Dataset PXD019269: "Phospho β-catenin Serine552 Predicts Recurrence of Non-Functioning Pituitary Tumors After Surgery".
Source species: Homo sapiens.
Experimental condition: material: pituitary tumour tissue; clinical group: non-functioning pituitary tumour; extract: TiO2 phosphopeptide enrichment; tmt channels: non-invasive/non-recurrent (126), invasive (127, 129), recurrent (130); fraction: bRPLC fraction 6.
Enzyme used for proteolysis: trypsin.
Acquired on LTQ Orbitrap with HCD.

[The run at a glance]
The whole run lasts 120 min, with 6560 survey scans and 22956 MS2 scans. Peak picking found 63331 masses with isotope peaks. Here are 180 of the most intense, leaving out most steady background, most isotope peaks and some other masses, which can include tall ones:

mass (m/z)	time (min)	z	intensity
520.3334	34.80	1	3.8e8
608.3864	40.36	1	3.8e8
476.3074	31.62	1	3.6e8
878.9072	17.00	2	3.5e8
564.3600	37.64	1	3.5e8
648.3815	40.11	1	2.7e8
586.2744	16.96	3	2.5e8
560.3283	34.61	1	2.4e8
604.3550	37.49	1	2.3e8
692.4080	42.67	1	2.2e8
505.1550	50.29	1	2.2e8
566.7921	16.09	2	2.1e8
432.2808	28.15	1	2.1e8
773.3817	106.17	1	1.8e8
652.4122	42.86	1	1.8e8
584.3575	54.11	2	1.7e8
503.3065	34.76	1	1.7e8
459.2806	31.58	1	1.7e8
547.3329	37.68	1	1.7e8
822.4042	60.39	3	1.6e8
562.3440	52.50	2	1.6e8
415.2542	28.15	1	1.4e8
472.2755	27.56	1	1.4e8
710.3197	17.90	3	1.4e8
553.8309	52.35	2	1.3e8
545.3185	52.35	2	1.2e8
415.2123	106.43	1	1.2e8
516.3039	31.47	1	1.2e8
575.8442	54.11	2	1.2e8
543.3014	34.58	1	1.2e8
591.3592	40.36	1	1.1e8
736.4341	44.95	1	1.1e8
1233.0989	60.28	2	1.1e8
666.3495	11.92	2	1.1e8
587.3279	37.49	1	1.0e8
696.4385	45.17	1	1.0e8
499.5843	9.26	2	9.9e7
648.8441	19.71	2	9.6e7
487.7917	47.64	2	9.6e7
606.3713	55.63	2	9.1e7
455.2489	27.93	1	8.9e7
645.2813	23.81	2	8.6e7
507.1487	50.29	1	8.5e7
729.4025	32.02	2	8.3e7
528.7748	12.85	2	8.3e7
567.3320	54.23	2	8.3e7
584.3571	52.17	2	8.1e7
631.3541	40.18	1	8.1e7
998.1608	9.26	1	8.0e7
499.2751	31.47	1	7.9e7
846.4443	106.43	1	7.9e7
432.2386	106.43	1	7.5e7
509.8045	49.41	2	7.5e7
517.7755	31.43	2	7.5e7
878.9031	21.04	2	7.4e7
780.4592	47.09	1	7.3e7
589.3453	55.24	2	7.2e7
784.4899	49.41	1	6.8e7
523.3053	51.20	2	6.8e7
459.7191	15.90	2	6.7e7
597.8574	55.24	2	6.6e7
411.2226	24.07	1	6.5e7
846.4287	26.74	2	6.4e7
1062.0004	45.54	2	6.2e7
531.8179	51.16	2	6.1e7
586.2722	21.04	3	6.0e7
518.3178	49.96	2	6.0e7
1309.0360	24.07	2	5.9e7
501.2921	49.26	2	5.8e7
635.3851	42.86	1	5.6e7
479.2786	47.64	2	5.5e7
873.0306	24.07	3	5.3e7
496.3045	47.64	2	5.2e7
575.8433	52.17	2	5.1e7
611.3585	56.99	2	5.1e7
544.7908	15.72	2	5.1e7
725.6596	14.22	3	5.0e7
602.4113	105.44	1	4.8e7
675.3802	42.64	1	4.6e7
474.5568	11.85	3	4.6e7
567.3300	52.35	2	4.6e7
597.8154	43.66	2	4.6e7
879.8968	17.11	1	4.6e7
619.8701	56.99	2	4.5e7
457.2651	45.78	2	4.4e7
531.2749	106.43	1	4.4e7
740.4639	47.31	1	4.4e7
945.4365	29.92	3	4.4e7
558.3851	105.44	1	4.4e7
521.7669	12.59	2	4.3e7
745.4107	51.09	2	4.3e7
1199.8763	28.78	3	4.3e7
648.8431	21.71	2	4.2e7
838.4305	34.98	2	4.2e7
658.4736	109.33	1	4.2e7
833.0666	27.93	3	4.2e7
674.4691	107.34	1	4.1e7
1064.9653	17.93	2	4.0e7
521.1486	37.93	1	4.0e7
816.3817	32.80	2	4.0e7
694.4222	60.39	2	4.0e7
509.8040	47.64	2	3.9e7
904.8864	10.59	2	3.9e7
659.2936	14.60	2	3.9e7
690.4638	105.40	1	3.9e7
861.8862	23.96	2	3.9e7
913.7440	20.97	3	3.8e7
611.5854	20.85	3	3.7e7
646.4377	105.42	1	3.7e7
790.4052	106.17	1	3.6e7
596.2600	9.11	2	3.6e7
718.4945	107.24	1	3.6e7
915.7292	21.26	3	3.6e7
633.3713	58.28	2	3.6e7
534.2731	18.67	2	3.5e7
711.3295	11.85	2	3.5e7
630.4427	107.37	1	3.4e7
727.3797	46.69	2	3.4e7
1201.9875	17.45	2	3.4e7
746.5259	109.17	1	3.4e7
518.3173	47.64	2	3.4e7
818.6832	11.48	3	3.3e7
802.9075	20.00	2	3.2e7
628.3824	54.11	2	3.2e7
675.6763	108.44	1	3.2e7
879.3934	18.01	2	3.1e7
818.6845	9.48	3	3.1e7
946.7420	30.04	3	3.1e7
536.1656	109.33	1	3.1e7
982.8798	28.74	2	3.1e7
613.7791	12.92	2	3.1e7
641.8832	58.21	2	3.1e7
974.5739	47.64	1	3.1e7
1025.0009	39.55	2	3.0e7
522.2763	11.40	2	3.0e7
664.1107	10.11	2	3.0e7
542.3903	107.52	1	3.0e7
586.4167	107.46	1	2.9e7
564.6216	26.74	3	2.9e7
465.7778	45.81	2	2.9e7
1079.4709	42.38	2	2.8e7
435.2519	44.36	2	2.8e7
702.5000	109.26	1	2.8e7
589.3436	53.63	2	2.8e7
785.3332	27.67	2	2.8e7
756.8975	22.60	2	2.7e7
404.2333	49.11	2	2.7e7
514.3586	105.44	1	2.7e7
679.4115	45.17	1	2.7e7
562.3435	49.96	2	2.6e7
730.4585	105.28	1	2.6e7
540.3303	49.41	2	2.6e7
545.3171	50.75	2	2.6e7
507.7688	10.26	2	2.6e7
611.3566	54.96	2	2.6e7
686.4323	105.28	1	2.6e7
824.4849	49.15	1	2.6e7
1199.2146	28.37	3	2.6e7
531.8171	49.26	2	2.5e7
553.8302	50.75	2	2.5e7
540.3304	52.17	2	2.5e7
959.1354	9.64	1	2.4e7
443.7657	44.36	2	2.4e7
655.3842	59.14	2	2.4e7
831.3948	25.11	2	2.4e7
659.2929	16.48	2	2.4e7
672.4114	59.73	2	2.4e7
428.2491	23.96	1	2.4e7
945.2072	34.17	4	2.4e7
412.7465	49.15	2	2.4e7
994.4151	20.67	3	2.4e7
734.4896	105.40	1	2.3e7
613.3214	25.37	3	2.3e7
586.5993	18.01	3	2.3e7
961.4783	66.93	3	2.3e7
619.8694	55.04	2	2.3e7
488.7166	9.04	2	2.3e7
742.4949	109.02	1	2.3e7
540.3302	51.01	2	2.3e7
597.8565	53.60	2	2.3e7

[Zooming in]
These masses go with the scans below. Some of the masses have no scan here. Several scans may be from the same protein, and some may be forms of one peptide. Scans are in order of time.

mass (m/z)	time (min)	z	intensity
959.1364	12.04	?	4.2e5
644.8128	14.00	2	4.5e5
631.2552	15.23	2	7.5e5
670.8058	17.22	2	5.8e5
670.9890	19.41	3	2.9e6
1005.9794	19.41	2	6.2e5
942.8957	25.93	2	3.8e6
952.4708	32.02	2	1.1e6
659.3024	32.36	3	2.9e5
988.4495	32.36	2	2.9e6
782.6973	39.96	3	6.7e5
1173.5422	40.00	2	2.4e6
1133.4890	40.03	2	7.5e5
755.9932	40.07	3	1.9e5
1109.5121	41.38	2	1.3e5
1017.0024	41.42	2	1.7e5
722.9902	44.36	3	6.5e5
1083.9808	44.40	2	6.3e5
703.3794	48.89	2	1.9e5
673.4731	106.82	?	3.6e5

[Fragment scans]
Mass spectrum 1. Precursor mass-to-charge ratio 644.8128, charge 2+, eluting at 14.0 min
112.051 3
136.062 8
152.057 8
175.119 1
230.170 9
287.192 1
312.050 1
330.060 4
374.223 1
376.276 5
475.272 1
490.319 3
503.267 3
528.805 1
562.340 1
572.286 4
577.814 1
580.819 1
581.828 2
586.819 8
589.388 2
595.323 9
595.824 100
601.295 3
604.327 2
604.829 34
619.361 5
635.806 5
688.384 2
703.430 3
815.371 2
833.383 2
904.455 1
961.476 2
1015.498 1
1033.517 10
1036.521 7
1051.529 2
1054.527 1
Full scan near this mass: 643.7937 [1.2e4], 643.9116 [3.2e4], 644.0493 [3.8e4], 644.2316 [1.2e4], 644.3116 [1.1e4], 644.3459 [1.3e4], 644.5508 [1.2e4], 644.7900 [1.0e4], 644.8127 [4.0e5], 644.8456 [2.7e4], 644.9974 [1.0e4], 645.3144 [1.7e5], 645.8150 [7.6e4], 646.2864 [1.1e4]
Fragment ions: cleaved tag (230.170), b1 (287.192), b2 (374.223), y1 (376.276), a3 (475.272), b3 (503.267), y3 (562.340), b4-H3PO4 (572.286), precursor-H3PO4^2 (595.824), y4 (619.361), precursor-H2O^2 (635.806), y5-H3PO4 (688.384), b7-H3PO4 (815.371), y7-H3PO4 (904.455)
ID: (tmt)-GSES(ph)GGEK(tmt) (confidence 0.99)
Protein: Sal-like protein 2 (SALL2, Q9Y467)

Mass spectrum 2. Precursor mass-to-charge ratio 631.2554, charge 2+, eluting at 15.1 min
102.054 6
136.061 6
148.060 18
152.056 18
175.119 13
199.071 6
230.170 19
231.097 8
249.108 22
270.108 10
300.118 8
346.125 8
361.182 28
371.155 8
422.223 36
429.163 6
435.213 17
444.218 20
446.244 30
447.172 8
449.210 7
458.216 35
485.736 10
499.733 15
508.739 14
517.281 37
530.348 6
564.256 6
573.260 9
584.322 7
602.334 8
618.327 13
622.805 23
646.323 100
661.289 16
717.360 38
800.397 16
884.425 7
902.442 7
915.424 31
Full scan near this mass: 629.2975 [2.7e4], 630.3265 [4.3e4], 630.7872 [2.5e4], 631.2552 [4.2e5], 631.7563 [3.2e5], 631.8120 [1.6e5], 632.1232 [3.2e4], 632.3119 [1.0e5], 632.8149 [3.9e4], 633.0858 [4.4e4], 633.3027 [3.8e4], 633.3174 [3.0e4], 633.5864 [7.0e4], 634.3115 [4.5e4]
Fragment ions: imm. E (102.054), y1 (148.060), cleaved tag (230.170), y2-H2O (231.097), y2 (249.108), y3-H2O (346.125), b2 (446.244), y4-H3PO4 (447.172), b3 (517.281), a4 (618.327), b4 (646.323), b5 (717.360), b6-H3PO4 (800.397), b7-H3PO4 (915.424)
ID: (tmt)-TDAEAT(ph)DTE (confidence 0.99)
Protein: Small ribosomal subunit protein bS16m (MRPS16, Q9Y3D3)

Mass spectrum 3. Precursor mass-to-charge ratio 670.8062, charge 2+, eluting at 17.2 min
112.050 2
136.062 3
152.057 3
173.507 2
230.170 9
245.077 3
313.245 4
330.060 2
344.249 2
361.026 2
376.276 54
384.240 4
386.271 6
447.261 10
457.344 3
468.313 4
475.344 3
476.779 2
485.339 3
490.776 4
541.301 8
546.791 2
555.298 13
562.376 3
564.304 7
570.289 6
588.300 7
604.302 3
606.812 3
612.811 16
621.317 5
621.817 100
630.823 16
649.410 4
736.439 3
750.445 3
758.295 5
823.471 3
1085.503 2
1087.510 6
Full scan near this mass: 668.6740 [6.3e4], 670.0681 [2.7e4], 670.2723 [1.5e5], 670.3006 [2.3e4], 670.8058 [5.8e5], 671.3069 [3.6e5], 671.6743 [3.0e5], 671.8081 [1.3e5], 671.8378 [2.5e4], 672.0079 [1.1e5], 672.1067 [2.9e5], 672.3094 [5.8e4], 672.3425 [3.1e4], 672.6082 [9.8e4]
Fragment ions: cleaved tag (230.170), y2-H2O (245.077), b5^2 (384.240), b1 (386.271), b7-H3PO4^2 (447.261), a2 (457.344), b2-NH3 (468.313), b2 (485.339), b8-H3PO4^2 (490.776), b9-H3PO4^2 (555.298), precursor-H3PO4^2 (621.817), b5-NH3 (750.445), y8-H3PO4 (758.295)
ID: (tmt)-RVPGQGS(ph)SED (confidence 0.85) / (tmt)-RVPGQGSS(ph)ED (confidence 0.10)
The peaks do not settle the modification site.
Protein: Secretogranin-2 (SCG2, P13521)

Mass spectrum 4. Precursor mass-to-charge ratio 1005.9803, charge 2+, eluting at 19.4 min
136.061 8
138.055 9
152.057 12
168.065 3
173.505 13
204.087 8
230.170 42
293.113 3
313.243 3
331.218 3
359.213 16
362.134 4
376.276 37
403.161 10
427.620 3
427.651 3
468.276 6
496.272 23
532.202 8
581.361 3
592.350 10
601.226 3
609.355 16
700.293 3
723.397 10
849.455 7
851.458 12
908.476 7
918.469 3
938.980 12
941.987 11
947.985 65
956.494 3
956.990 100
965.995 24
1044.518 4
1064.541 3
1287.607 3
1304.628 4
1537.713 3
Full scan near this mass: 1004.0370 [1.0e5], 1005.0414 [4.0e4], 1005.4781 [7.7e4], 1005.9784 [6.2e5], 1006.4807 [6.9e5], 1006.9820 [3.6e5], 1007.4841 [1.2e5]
Fragment ions: cleaved tag (230.170), a1 (331.218), b1 (359.213), y1 (376.276), a2 (468.276), b2 (496.272), a3 (581.361), y3 (592.350), b3 (609.355), b4 (723.397), y5 (849.455), b5 (851.458), b6 (908.476), y6-H3PO4 (918.469), precursor-H3PO4^2 (956.990), b8-H3PO4 (1064.541), y10-H3PO4 (1304.628), b12-H3PO4 (1537.713)
ID: (tmt)-EHLNQGSS(ph)QETDK(tmt) (confidence 0.85) / (tmt)-EHLNQGS(ph)SQETDK(tmt) (confidence 0.15)
The peaks do not settle the modification site.
Protein: Secretogranin-2 (SCG2, P13521)

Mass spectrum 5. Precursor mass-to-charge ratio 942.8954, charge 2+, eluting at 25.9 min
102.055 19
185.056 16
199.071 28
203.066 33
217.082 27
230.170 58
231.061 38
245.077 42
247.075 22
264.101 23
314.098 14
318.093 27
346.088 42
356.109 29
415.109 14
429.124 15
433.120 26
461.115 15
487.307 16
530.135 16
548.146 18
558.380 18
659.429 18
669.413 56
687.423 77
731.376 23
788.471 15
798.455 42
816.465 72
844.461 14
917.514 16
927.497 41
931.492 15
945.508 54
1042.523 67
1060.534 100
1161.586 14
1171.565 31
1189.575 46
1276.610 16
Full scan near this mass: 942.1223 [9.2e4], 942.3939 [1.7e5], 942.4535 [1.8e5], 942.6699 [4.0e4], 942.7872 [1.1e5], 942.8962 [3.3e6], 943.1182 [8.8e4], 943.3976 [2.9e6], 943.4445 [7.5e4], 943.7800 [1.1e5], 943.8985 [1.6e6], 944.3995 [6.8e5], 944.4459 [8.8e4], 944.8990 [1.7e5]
Fragment ions: a1 (102.055), internal SD-H2O (185.056), b2-H2O (199.071), internal SD (203.066), b2 (217.082), cleaved tag (230.170), internal DD (231.061), internal ED (245.077), y2-NH3 (247.075), y2 (264.101), internal SDD (318.093), internal DDD (346.088), internal SDDD (433.120), internal K(tmt)E (487.307), internal SLK(tmt) (558.380), a4 (659.429), b4-H2O (669.413), b4 (687.423), internal K(tmt)EED (731.376), a5 (788.471), b5-H2O (798.455), b5 (816.465), a6 (917.514), b6-H2O (927.497), b6 (945.508), b7-H2O (1042.523), b7 (1060.534), a8 (1161.586), b8-H2O (1171.565), b8 (1189.575), b9 (1276.610)
ID: ESLK(tmt)EEDESDDDNM (confidence 0.99)
Protein: Proteasome subunit alpha type-3 (PSMA3, P25788)

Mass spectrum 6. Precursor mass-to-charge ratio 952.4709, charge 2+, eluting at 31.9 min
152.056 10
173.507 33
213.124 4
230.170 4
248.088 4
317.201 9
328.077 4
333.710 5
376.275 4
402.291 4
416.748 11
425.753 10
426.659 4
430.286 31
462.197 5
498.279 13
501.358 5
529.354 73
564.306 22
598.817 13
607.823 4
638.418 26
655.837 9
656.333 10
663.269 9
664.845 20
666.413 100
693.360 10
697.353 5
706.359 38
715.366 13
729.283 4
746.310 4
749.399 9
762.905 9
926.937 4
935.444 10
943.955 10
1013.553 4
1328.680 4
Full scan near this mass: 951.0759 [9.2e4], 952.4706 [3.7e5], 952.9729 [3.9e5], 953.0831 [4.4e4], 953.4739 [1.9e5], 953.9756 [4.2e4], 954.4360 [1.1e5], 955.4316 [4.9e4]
Fragment ions: cleaved tag (230.170), y2 (248.088), b1 (317.201), a2 (402.291), b2 (430.286), internal PSYN (462.197), b7-H2O^2 (498.279), a3 (501.358), b3 (529.354), b8^2 (564.306), b9-H2O^2 (598.817), b9^2 (607.823), a4 (638.418), b10-H2O^2 (655.837), b10-NH3^2 (656.333), internal PSYNSN (663.269), b10^2 (664.845), b4 (666.413), b11-H2O^2 (706.359), b11^2 (715.366), b12-H2O^2 (762.905), precursor-NH3^2 (943.955), b7 (1013.553), b10 (1328.680)
ID: (tmt)-SIVHPSYNSNTLNND (confidence 0.99)
Protein: Serine protease 1 (PRSS1, P00760, Bos taurus), a common contaminant

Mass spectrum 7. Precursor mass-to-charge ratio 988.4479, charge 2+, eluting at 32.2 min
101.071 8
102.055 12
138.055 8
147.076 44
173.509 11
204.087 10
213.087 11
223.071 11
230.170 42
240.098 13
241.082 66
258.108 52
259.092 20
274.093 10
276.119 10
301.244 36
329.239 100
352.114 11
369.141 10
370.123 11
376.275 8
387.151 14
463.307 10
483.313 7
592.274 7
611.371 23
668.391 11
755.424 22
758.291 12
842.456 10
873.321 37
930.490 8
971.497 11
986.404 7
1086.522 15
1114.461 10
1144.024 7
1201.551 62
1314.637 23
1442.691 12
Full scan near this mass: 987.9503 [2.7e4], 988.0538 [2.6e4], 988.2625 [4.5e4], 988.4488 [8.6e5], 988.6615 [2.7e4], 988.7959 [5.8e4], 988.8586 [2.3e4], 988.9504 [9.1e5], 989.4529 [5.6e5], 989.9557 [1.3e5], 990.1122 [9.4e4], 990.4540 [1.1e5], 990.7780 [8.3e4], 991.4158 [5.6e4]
Fragment ions: imm. Q (101.071), imm. E (102.055), y1 (147.076), cleaved tag (230.170), y2-H2O (258.108), y2-NH3 (259.092), y2 (276.119), a1 (301.244), b1 (329.239), y3-H2O (387.151), b3 (483.313), b4 (611.371), b5 (668.391), b6 (755.424), b7 (842.456), b8 (971.497), b9 (1086.522), b10 (1201.551), b11 (1314.637), b12 (1442.691)
ID: (tmt)-VPGQGSSEDDLQEEEQ (confidence 0.99)
Protein: Secretogranin-2 (SCG2, P13521)

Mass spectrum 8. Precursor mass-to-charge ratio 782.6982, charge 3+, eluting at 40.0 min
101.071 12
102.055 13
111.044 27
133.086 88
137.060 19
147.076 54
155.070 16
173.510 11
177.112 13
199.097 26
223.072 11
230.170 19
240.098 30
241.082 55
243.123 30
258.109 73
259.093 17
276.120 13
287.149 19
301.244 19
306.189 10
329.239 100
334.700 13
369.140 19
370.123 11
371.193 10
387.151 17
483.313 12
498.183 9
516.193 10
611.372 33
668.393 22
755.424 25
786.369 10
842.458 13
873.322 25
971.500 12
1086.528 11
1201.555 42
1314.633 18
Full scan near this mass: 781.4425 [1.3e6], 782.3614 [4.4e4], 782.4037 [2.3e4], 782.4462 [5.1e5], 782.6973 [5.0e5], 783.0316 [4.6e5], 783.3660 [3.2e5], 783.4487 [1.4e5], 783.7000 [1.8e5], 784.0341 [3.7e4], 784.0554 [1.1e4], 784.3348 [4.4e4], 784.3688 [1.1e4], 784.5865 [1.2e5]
Relative to scan 7, this peptide measures about 370.19 Da heavier. The peaks in common include scan 7's b6, b7, b8, b9, b10, b11, y1 and y2.
Fragment ions: imm. Q (101.071), imm. E (102.055), y1 (147.076), cleaved tag (230.170), y2-H2O (258.109), y2-NH3 (259.093), y2 (276.120), a1 (301.244), b1 (329.239), internal QEE-H2O (369.140), y3-H2O (371.193), internal QEE (387.151), b3 (483.313), internal QEEE (516.193), b4 (611.372), b5 (668.393), b6 (755.424), b7 (842.458), b8 (971.500), b9 (1086.528), b10 (1201.555), b11 (1314.633)
ID: (tmt)-VPGQGSSEDDLQEEEQIEQ (confidence 0.99)
Protein: Secretogranin-2 (SCG2, P13521)

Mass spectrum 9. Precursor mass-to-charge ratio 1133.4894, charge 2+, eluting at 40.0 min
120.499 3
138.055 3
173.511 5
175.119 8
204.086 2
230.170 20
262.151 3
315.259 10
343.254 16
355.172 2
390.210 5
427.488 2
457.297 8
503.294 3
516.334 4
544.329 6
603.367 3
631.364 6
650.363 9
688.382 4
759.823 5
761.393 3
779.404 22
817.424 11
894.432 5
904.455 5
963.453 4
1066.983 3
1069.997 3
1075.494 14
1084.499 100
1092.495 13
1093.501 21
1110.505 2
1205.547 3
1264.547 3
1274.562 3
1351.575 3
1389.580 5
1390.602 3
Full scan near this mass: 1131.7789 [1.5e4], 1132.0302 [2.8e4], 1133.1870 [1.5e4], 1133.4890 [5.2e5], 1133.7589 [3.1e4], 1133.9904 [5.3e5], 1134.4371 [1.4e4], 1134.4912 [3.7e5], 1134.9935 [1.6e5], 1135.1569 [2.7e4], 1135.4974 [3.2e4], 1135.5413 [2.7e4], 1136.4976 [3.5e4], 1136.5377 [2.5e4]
Fragment ions: y1 (175.119), cleaved tag (230.170), y2 (262.151), a1 (315.259), b1 (343.254), y3 (390.210), b2 (457.297), y4 (503.294), a3 (516.334), b3 (544.329), a4 (603.367), b4 (631.364), y5 (650.363), b5 (688.382), y6-H2O (761.393), y6 (779.404), b6 (817.424), y7 (894.432), b7 (904.455), y8-H3PO4 (963.453), precursor-H3PO4^2 (1084.499), y9-H3PO4 (1092.495), b10 (1205.547), y11-H3PO4 (1264.547), b11-H3PO4 (1274.562), y12-H3PO4 (1351.575)
ID: (tmt)-INSSGESGDES(ph)DEFLQSR (confidence 0.99)
Protein: Eukaryotic translation initiation factor 5B (EIF5B, O60841)

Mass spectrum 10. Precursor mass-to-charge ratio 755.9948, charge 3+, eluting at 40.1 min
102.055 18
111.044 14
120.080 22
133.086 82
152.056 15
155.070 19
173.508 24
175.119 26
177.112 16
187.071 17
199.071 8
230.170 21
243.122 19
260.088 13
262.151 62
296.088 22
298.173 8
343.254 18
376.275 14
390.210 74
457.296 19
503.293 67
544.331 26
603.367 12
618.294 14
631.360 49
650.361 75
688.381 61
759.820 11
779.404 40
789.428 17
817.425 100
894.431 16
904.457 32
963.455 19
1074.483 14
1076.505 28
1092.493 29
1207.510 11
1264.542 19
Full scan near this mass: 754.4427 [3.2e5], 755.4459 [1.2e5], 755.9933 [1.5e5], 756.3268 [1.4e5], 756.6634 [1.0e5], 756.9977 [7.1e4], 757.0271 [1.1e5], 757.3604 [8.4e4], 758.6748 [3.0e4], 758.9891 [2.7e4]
Same neutral mass as scan 9, in a different charge state and at about the same time. Shared peaks include scan 9's b7, y1, y2, y3, y4, y5, y6 and y7.
Fragment ions: imm. E (102.055), imm. F (120.080), y1 (175.119), internal GE (187.071), cleaved tag (230.170), internal SGD (260.088), y2 (262.151), b1 (343.254), y3 (390.210), b2 (457.296), y4 (503.293), b3 (544.331), a4 (603.367), b4 (631.360), y5 (650.361), b5 (688.381), y6 (779.404), a6 (789.428), b6 (817.425), y7 (894.431), b7 (904.457), y8-H3PO4 (963.455), b9 (1076.505), y9-H3PO4 (1092.493), y11-H3PO4 (1264.542)
ID: (tmt)-INSSGESGDES(ph)DEFLQSR (confidence 0.99)
Protein: Eukaryotic translation initiation factor 5B (EIF5B, O60841)

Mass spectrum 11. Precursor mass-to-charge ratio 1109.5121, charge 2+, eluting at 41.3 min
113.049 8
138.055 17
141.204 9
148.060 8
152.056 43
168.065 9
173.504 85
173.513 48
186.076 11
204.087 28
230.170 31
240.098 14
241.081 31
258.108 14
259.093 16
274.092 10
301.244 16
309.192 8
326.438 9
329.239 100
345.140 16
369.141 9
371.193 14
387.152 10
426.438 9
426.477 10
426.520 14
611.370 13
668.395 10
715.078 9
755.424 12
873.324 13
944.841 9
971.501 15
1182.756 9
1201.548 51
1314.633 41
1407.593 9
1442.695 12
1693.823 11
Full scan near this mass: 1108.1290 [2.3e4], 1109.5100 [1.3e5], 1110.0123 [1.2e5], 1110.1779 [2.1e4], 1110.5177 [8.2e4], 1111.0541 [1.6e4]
Against scan 8, this peptide measures about 128.06 Da lighter. Shared peaks include scan 8's b1, b4, b5, b6, b8, b10 and b11. Moved by the same mass: that scan's y2 to 148.060 (y1 here).
Fragment ions: y1 (148.060), cleaved tag (230.170), a1 (301.244), b1 (329.239), internal QEE-H2O (369.141), y3-H2O (371.193), internal QEE (387.152), b4 (611.370), b5 (668.395), b6 (755.424), b8 (971.501), b10 (1201.548), b11 (1314.633), b12 (1442.695)
ID: (tmt)-VPGQGSSEDDLQEEEQIE (confidence 0.98)
Protein: Secretogranin-2 (SCG2, P13521)

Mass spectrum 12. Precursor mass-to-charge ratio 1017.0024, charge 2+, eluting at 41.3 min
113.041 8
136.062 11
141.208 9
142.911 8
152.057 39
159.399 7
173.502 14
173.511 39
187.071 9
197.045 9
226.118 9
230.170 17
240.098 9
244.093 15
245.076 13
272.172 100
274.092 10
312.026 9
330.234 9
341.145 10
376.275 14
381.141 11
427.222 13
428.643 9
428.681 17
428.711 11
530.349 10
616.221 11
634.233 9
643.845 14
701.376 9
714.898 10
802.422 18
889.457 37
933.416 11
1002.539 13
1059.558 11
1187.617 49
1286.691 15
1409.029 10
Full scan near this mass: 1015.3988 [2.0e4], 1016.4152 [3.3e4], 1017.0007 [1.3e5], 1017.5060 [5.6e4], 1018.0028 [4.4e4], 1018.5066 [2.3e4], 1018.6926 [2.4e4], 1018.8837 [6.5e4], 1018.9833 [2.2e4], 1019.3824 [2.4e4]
Fragment ions: cleaved tag (230.170), internal EGG (244.093), y2-H2O (245.076), a1 (330.234), y6-H2O (616.221), y6 (634.233), b4 (701.376), b5 (802.422), b6 (889.457), b7 (1002.539), b8 (1059.558), b9 (1187.617), b10 (1286.691)
ID: (tmt)-QQSQTSIGQVIQEGGED (confidence 0.99)
Protein: Intraflagellar transport protein 81 homolog (IFT81, Q8WYA0)

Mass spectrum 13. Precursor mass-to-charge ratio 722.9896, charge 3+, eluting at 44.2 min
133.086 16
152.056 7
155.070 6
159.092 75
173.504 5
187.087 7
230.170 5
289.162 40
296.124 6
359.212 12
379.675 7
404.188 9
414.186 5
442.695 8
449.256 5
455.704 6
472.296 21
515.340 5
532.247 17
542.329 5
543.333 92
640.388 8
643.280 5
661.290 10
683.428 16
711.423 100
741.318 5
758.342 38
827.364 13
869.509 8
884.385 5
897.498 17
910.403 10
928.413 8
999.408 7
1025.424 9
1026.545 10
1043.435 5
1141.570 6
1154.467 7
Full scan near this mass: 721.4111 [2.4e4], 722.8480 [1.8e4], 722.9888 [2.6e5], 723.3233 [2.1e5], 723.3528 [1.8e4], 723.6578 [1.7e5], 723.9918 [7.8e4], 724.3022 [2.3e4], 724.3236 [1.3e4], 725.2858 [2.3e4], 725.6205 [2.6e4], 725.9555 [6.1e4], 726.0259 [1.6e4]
Fragment ions: imm. W (159.092), cleaved tag (230.170), y2 (289.162), b1 (359.212), y6^2 (379.675), y3 (404.188), y7-H3PO4^2 (414.186), b2 (472.296), a3 (515.340), y4 (532.247), b3 (543.333), b4 (640.388), y5-H2O (643.280), y5 (661.290), a5 (683.428), b5 (711.423), y6-NH3 (741.318), y6 (758.342), y7-H3PO4 (827.364), a6 (869.509), b6 (897.498), y8-H3PO4 (928.413), b7 (1026.545), y9-H3PO4 (1043.435), b8 (1141.570)
ID: (tmt)-ELAPAWEDTS(ph)PEQDNR (confidence 0.98)
Protein: Microtubule-associated protein 1A (MAP1A, P78559)

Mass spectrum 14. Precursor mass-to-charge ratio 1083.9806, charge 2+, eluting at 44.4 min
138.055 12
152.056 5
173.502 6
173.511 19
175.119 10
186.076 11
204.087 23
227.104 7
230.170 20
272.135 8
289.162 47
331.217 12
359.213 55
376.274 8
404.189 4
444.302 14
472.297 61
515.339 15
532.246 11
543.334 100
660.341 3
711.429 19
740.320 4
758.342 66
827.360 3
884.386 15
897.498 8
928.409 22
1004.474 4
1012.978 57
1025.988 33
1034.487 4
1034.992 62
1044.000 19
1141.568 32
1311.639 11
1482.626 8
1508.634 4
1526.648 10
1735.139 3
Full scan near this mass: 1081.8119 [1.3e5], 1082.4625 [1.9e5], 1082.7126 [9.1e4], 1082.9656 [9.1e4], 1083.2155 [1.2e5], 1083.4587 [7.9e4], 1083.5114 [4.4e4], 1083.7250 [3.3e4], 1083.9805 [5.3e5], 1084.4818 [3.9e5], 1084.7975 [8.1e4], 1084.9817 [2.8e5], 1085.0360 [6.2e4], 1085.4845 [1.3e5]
Same neutral mass as scan 13, in a different charge state and at about the same time. Recurring here: that scan's b3, b5, b6, b8, y2, y3, y4 and y6.
Fragment ions: y1 (175.119), internal PE (227.104), cleaved tag (230.170), y2-NH3 (272.135), y2 (289.162), a1 (331.217), b1 (359.213), y3 (404.189), a2 (444.302), b2 (472.297), a3 (515.339), y4 (532.246), b3 (543.334), b5 (711.429), y6 (758.342), y7-H3PO4 (827.360), b6 (897.498), y8-H3PO4 (928.409), precursor-H3PO4^2 (1034.992), b8 (1141.568), b10-H3PO4 (1311.639), y13-H3PO4 (1526.648)
ID: (tmt)-ELAPAWEDTS(ph)PEQDNR (confidence 0.98)
Protein: Microtubule-associated protein 1A (MAP1A, P78559)

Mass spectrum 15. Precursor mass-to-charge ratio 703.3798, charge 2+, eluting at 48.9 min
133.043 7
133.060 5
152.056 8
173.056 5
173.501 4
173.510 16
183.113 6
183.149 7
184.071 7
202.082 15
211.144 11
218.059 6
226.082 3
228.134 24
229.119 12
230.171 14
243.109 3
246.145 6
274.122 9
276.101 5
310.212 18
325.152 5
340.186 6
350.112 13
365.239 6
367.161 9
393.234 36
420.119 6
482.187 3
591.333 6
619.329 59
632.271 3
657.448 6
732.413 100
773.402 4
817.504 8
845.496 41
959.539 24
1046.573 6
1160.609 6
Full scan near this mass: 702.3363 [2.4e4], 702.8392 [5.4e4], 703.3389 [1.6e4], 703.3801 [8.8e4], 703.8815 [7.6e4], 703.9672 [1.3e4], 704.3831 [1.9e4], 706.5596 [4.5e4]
Fragment ions: internal NS-H2O (184.071), internal NS (202.082), y2-H2O (228.134), y2-NH3 (229.119), cleaved tag (230.171), internal NQ (243.109), y2 (246.145), internal PEI (340.186), a1 (365.239), b1 (393.234), a3 (591.333), b3 (619.329), b4 (732.413), a5 (817.504), b5 (845.496), b6 (959.539), b7 (1046.573), b8 (1160.609)
ID: (tmt)-YPEIINSNQV (confidence 0.99)
Protein: Secretogranin-2 (SCG2, P13521)

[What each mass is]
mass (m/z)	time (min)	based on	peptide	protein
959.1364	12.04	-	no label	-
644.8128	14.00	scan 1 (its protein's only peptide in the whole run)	(tmt)-GSES(ph)GGEK(tmt)	SALL2 (rests on one peptide)
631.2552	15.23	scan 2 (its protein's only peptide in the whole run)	(tmt)-TDAEAT(ph)DTE	MRPS16 (rests on one peptide)
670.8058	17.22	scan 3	(tmt)-RVPGQGS(ph)SED (site uncertain)	SCG2
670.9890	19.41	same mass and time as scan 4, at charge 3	(tmt)-EHLNQGSS(ph)QETDK(tmt) (site uncertain)	SCG2
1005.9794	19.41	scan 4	(tmt)-EHLNQGSS(ph)QETDK(tmt) (site uncertain)	SCG2
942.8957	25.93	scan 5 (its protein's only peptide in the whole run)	ESLK(tmt)EEDESDDDNM	PSMA3 (rests on one peptide)
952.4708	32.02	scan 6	(tmt)-SIVHPSYNSNTLNND	PRSS1 of Bos taurus, a contaminant
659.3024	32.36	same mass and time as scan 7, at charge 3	(tmt)-VPGQGSSEDDLQEEEQ	SCG2
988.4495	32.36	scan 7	(tmt)-VPGQGSSEDDLQEEEQ	SCG2
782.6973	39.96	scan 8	(tmt)-VPGQGSSEDDLQEEEQIEQ	SCG2
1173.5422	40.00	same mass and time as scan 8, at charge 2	(tmt)-VPGQGSSEDDLQEEEQIEQ	SCG2
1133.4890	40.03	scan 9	(tmt)-INSSGESGDES(ph)DEFLQSR	EIF5B
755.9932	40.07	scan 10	(tmt)-INSSGESGDES(ph)DEFLQSR	EIF5B
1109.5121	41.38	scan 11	(tmt)-VPGQGSSEDDLQEEEQIE	SCG2
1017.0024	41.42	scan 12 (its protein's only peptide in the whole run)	(tmt)-QQSQTSIGQVIQEGGED	IFT81 (rests on one peptide)
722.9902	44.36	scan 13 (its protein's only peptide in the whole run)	(tmt)-ELAPAWEDTS(ph)PEQDNR	MAP1A (rests on one peptide)
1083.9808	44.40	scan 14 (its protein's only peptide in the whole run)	(tmt)-ELAPAWEDTS(ph)PEQDNR	MAP1A (rests on one peptide)
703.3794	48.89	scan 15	(tmt)-YPEIINSNQV	SCG2
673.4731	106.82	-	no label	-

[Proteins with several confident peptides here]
- Scans 3, 4, 7, 8, 11 and 15: 6 peptides of Secretogranin-2 (SCG2, P13521). These scans cover residues 515-524, 526-545 and 549-561 of its 617 residues.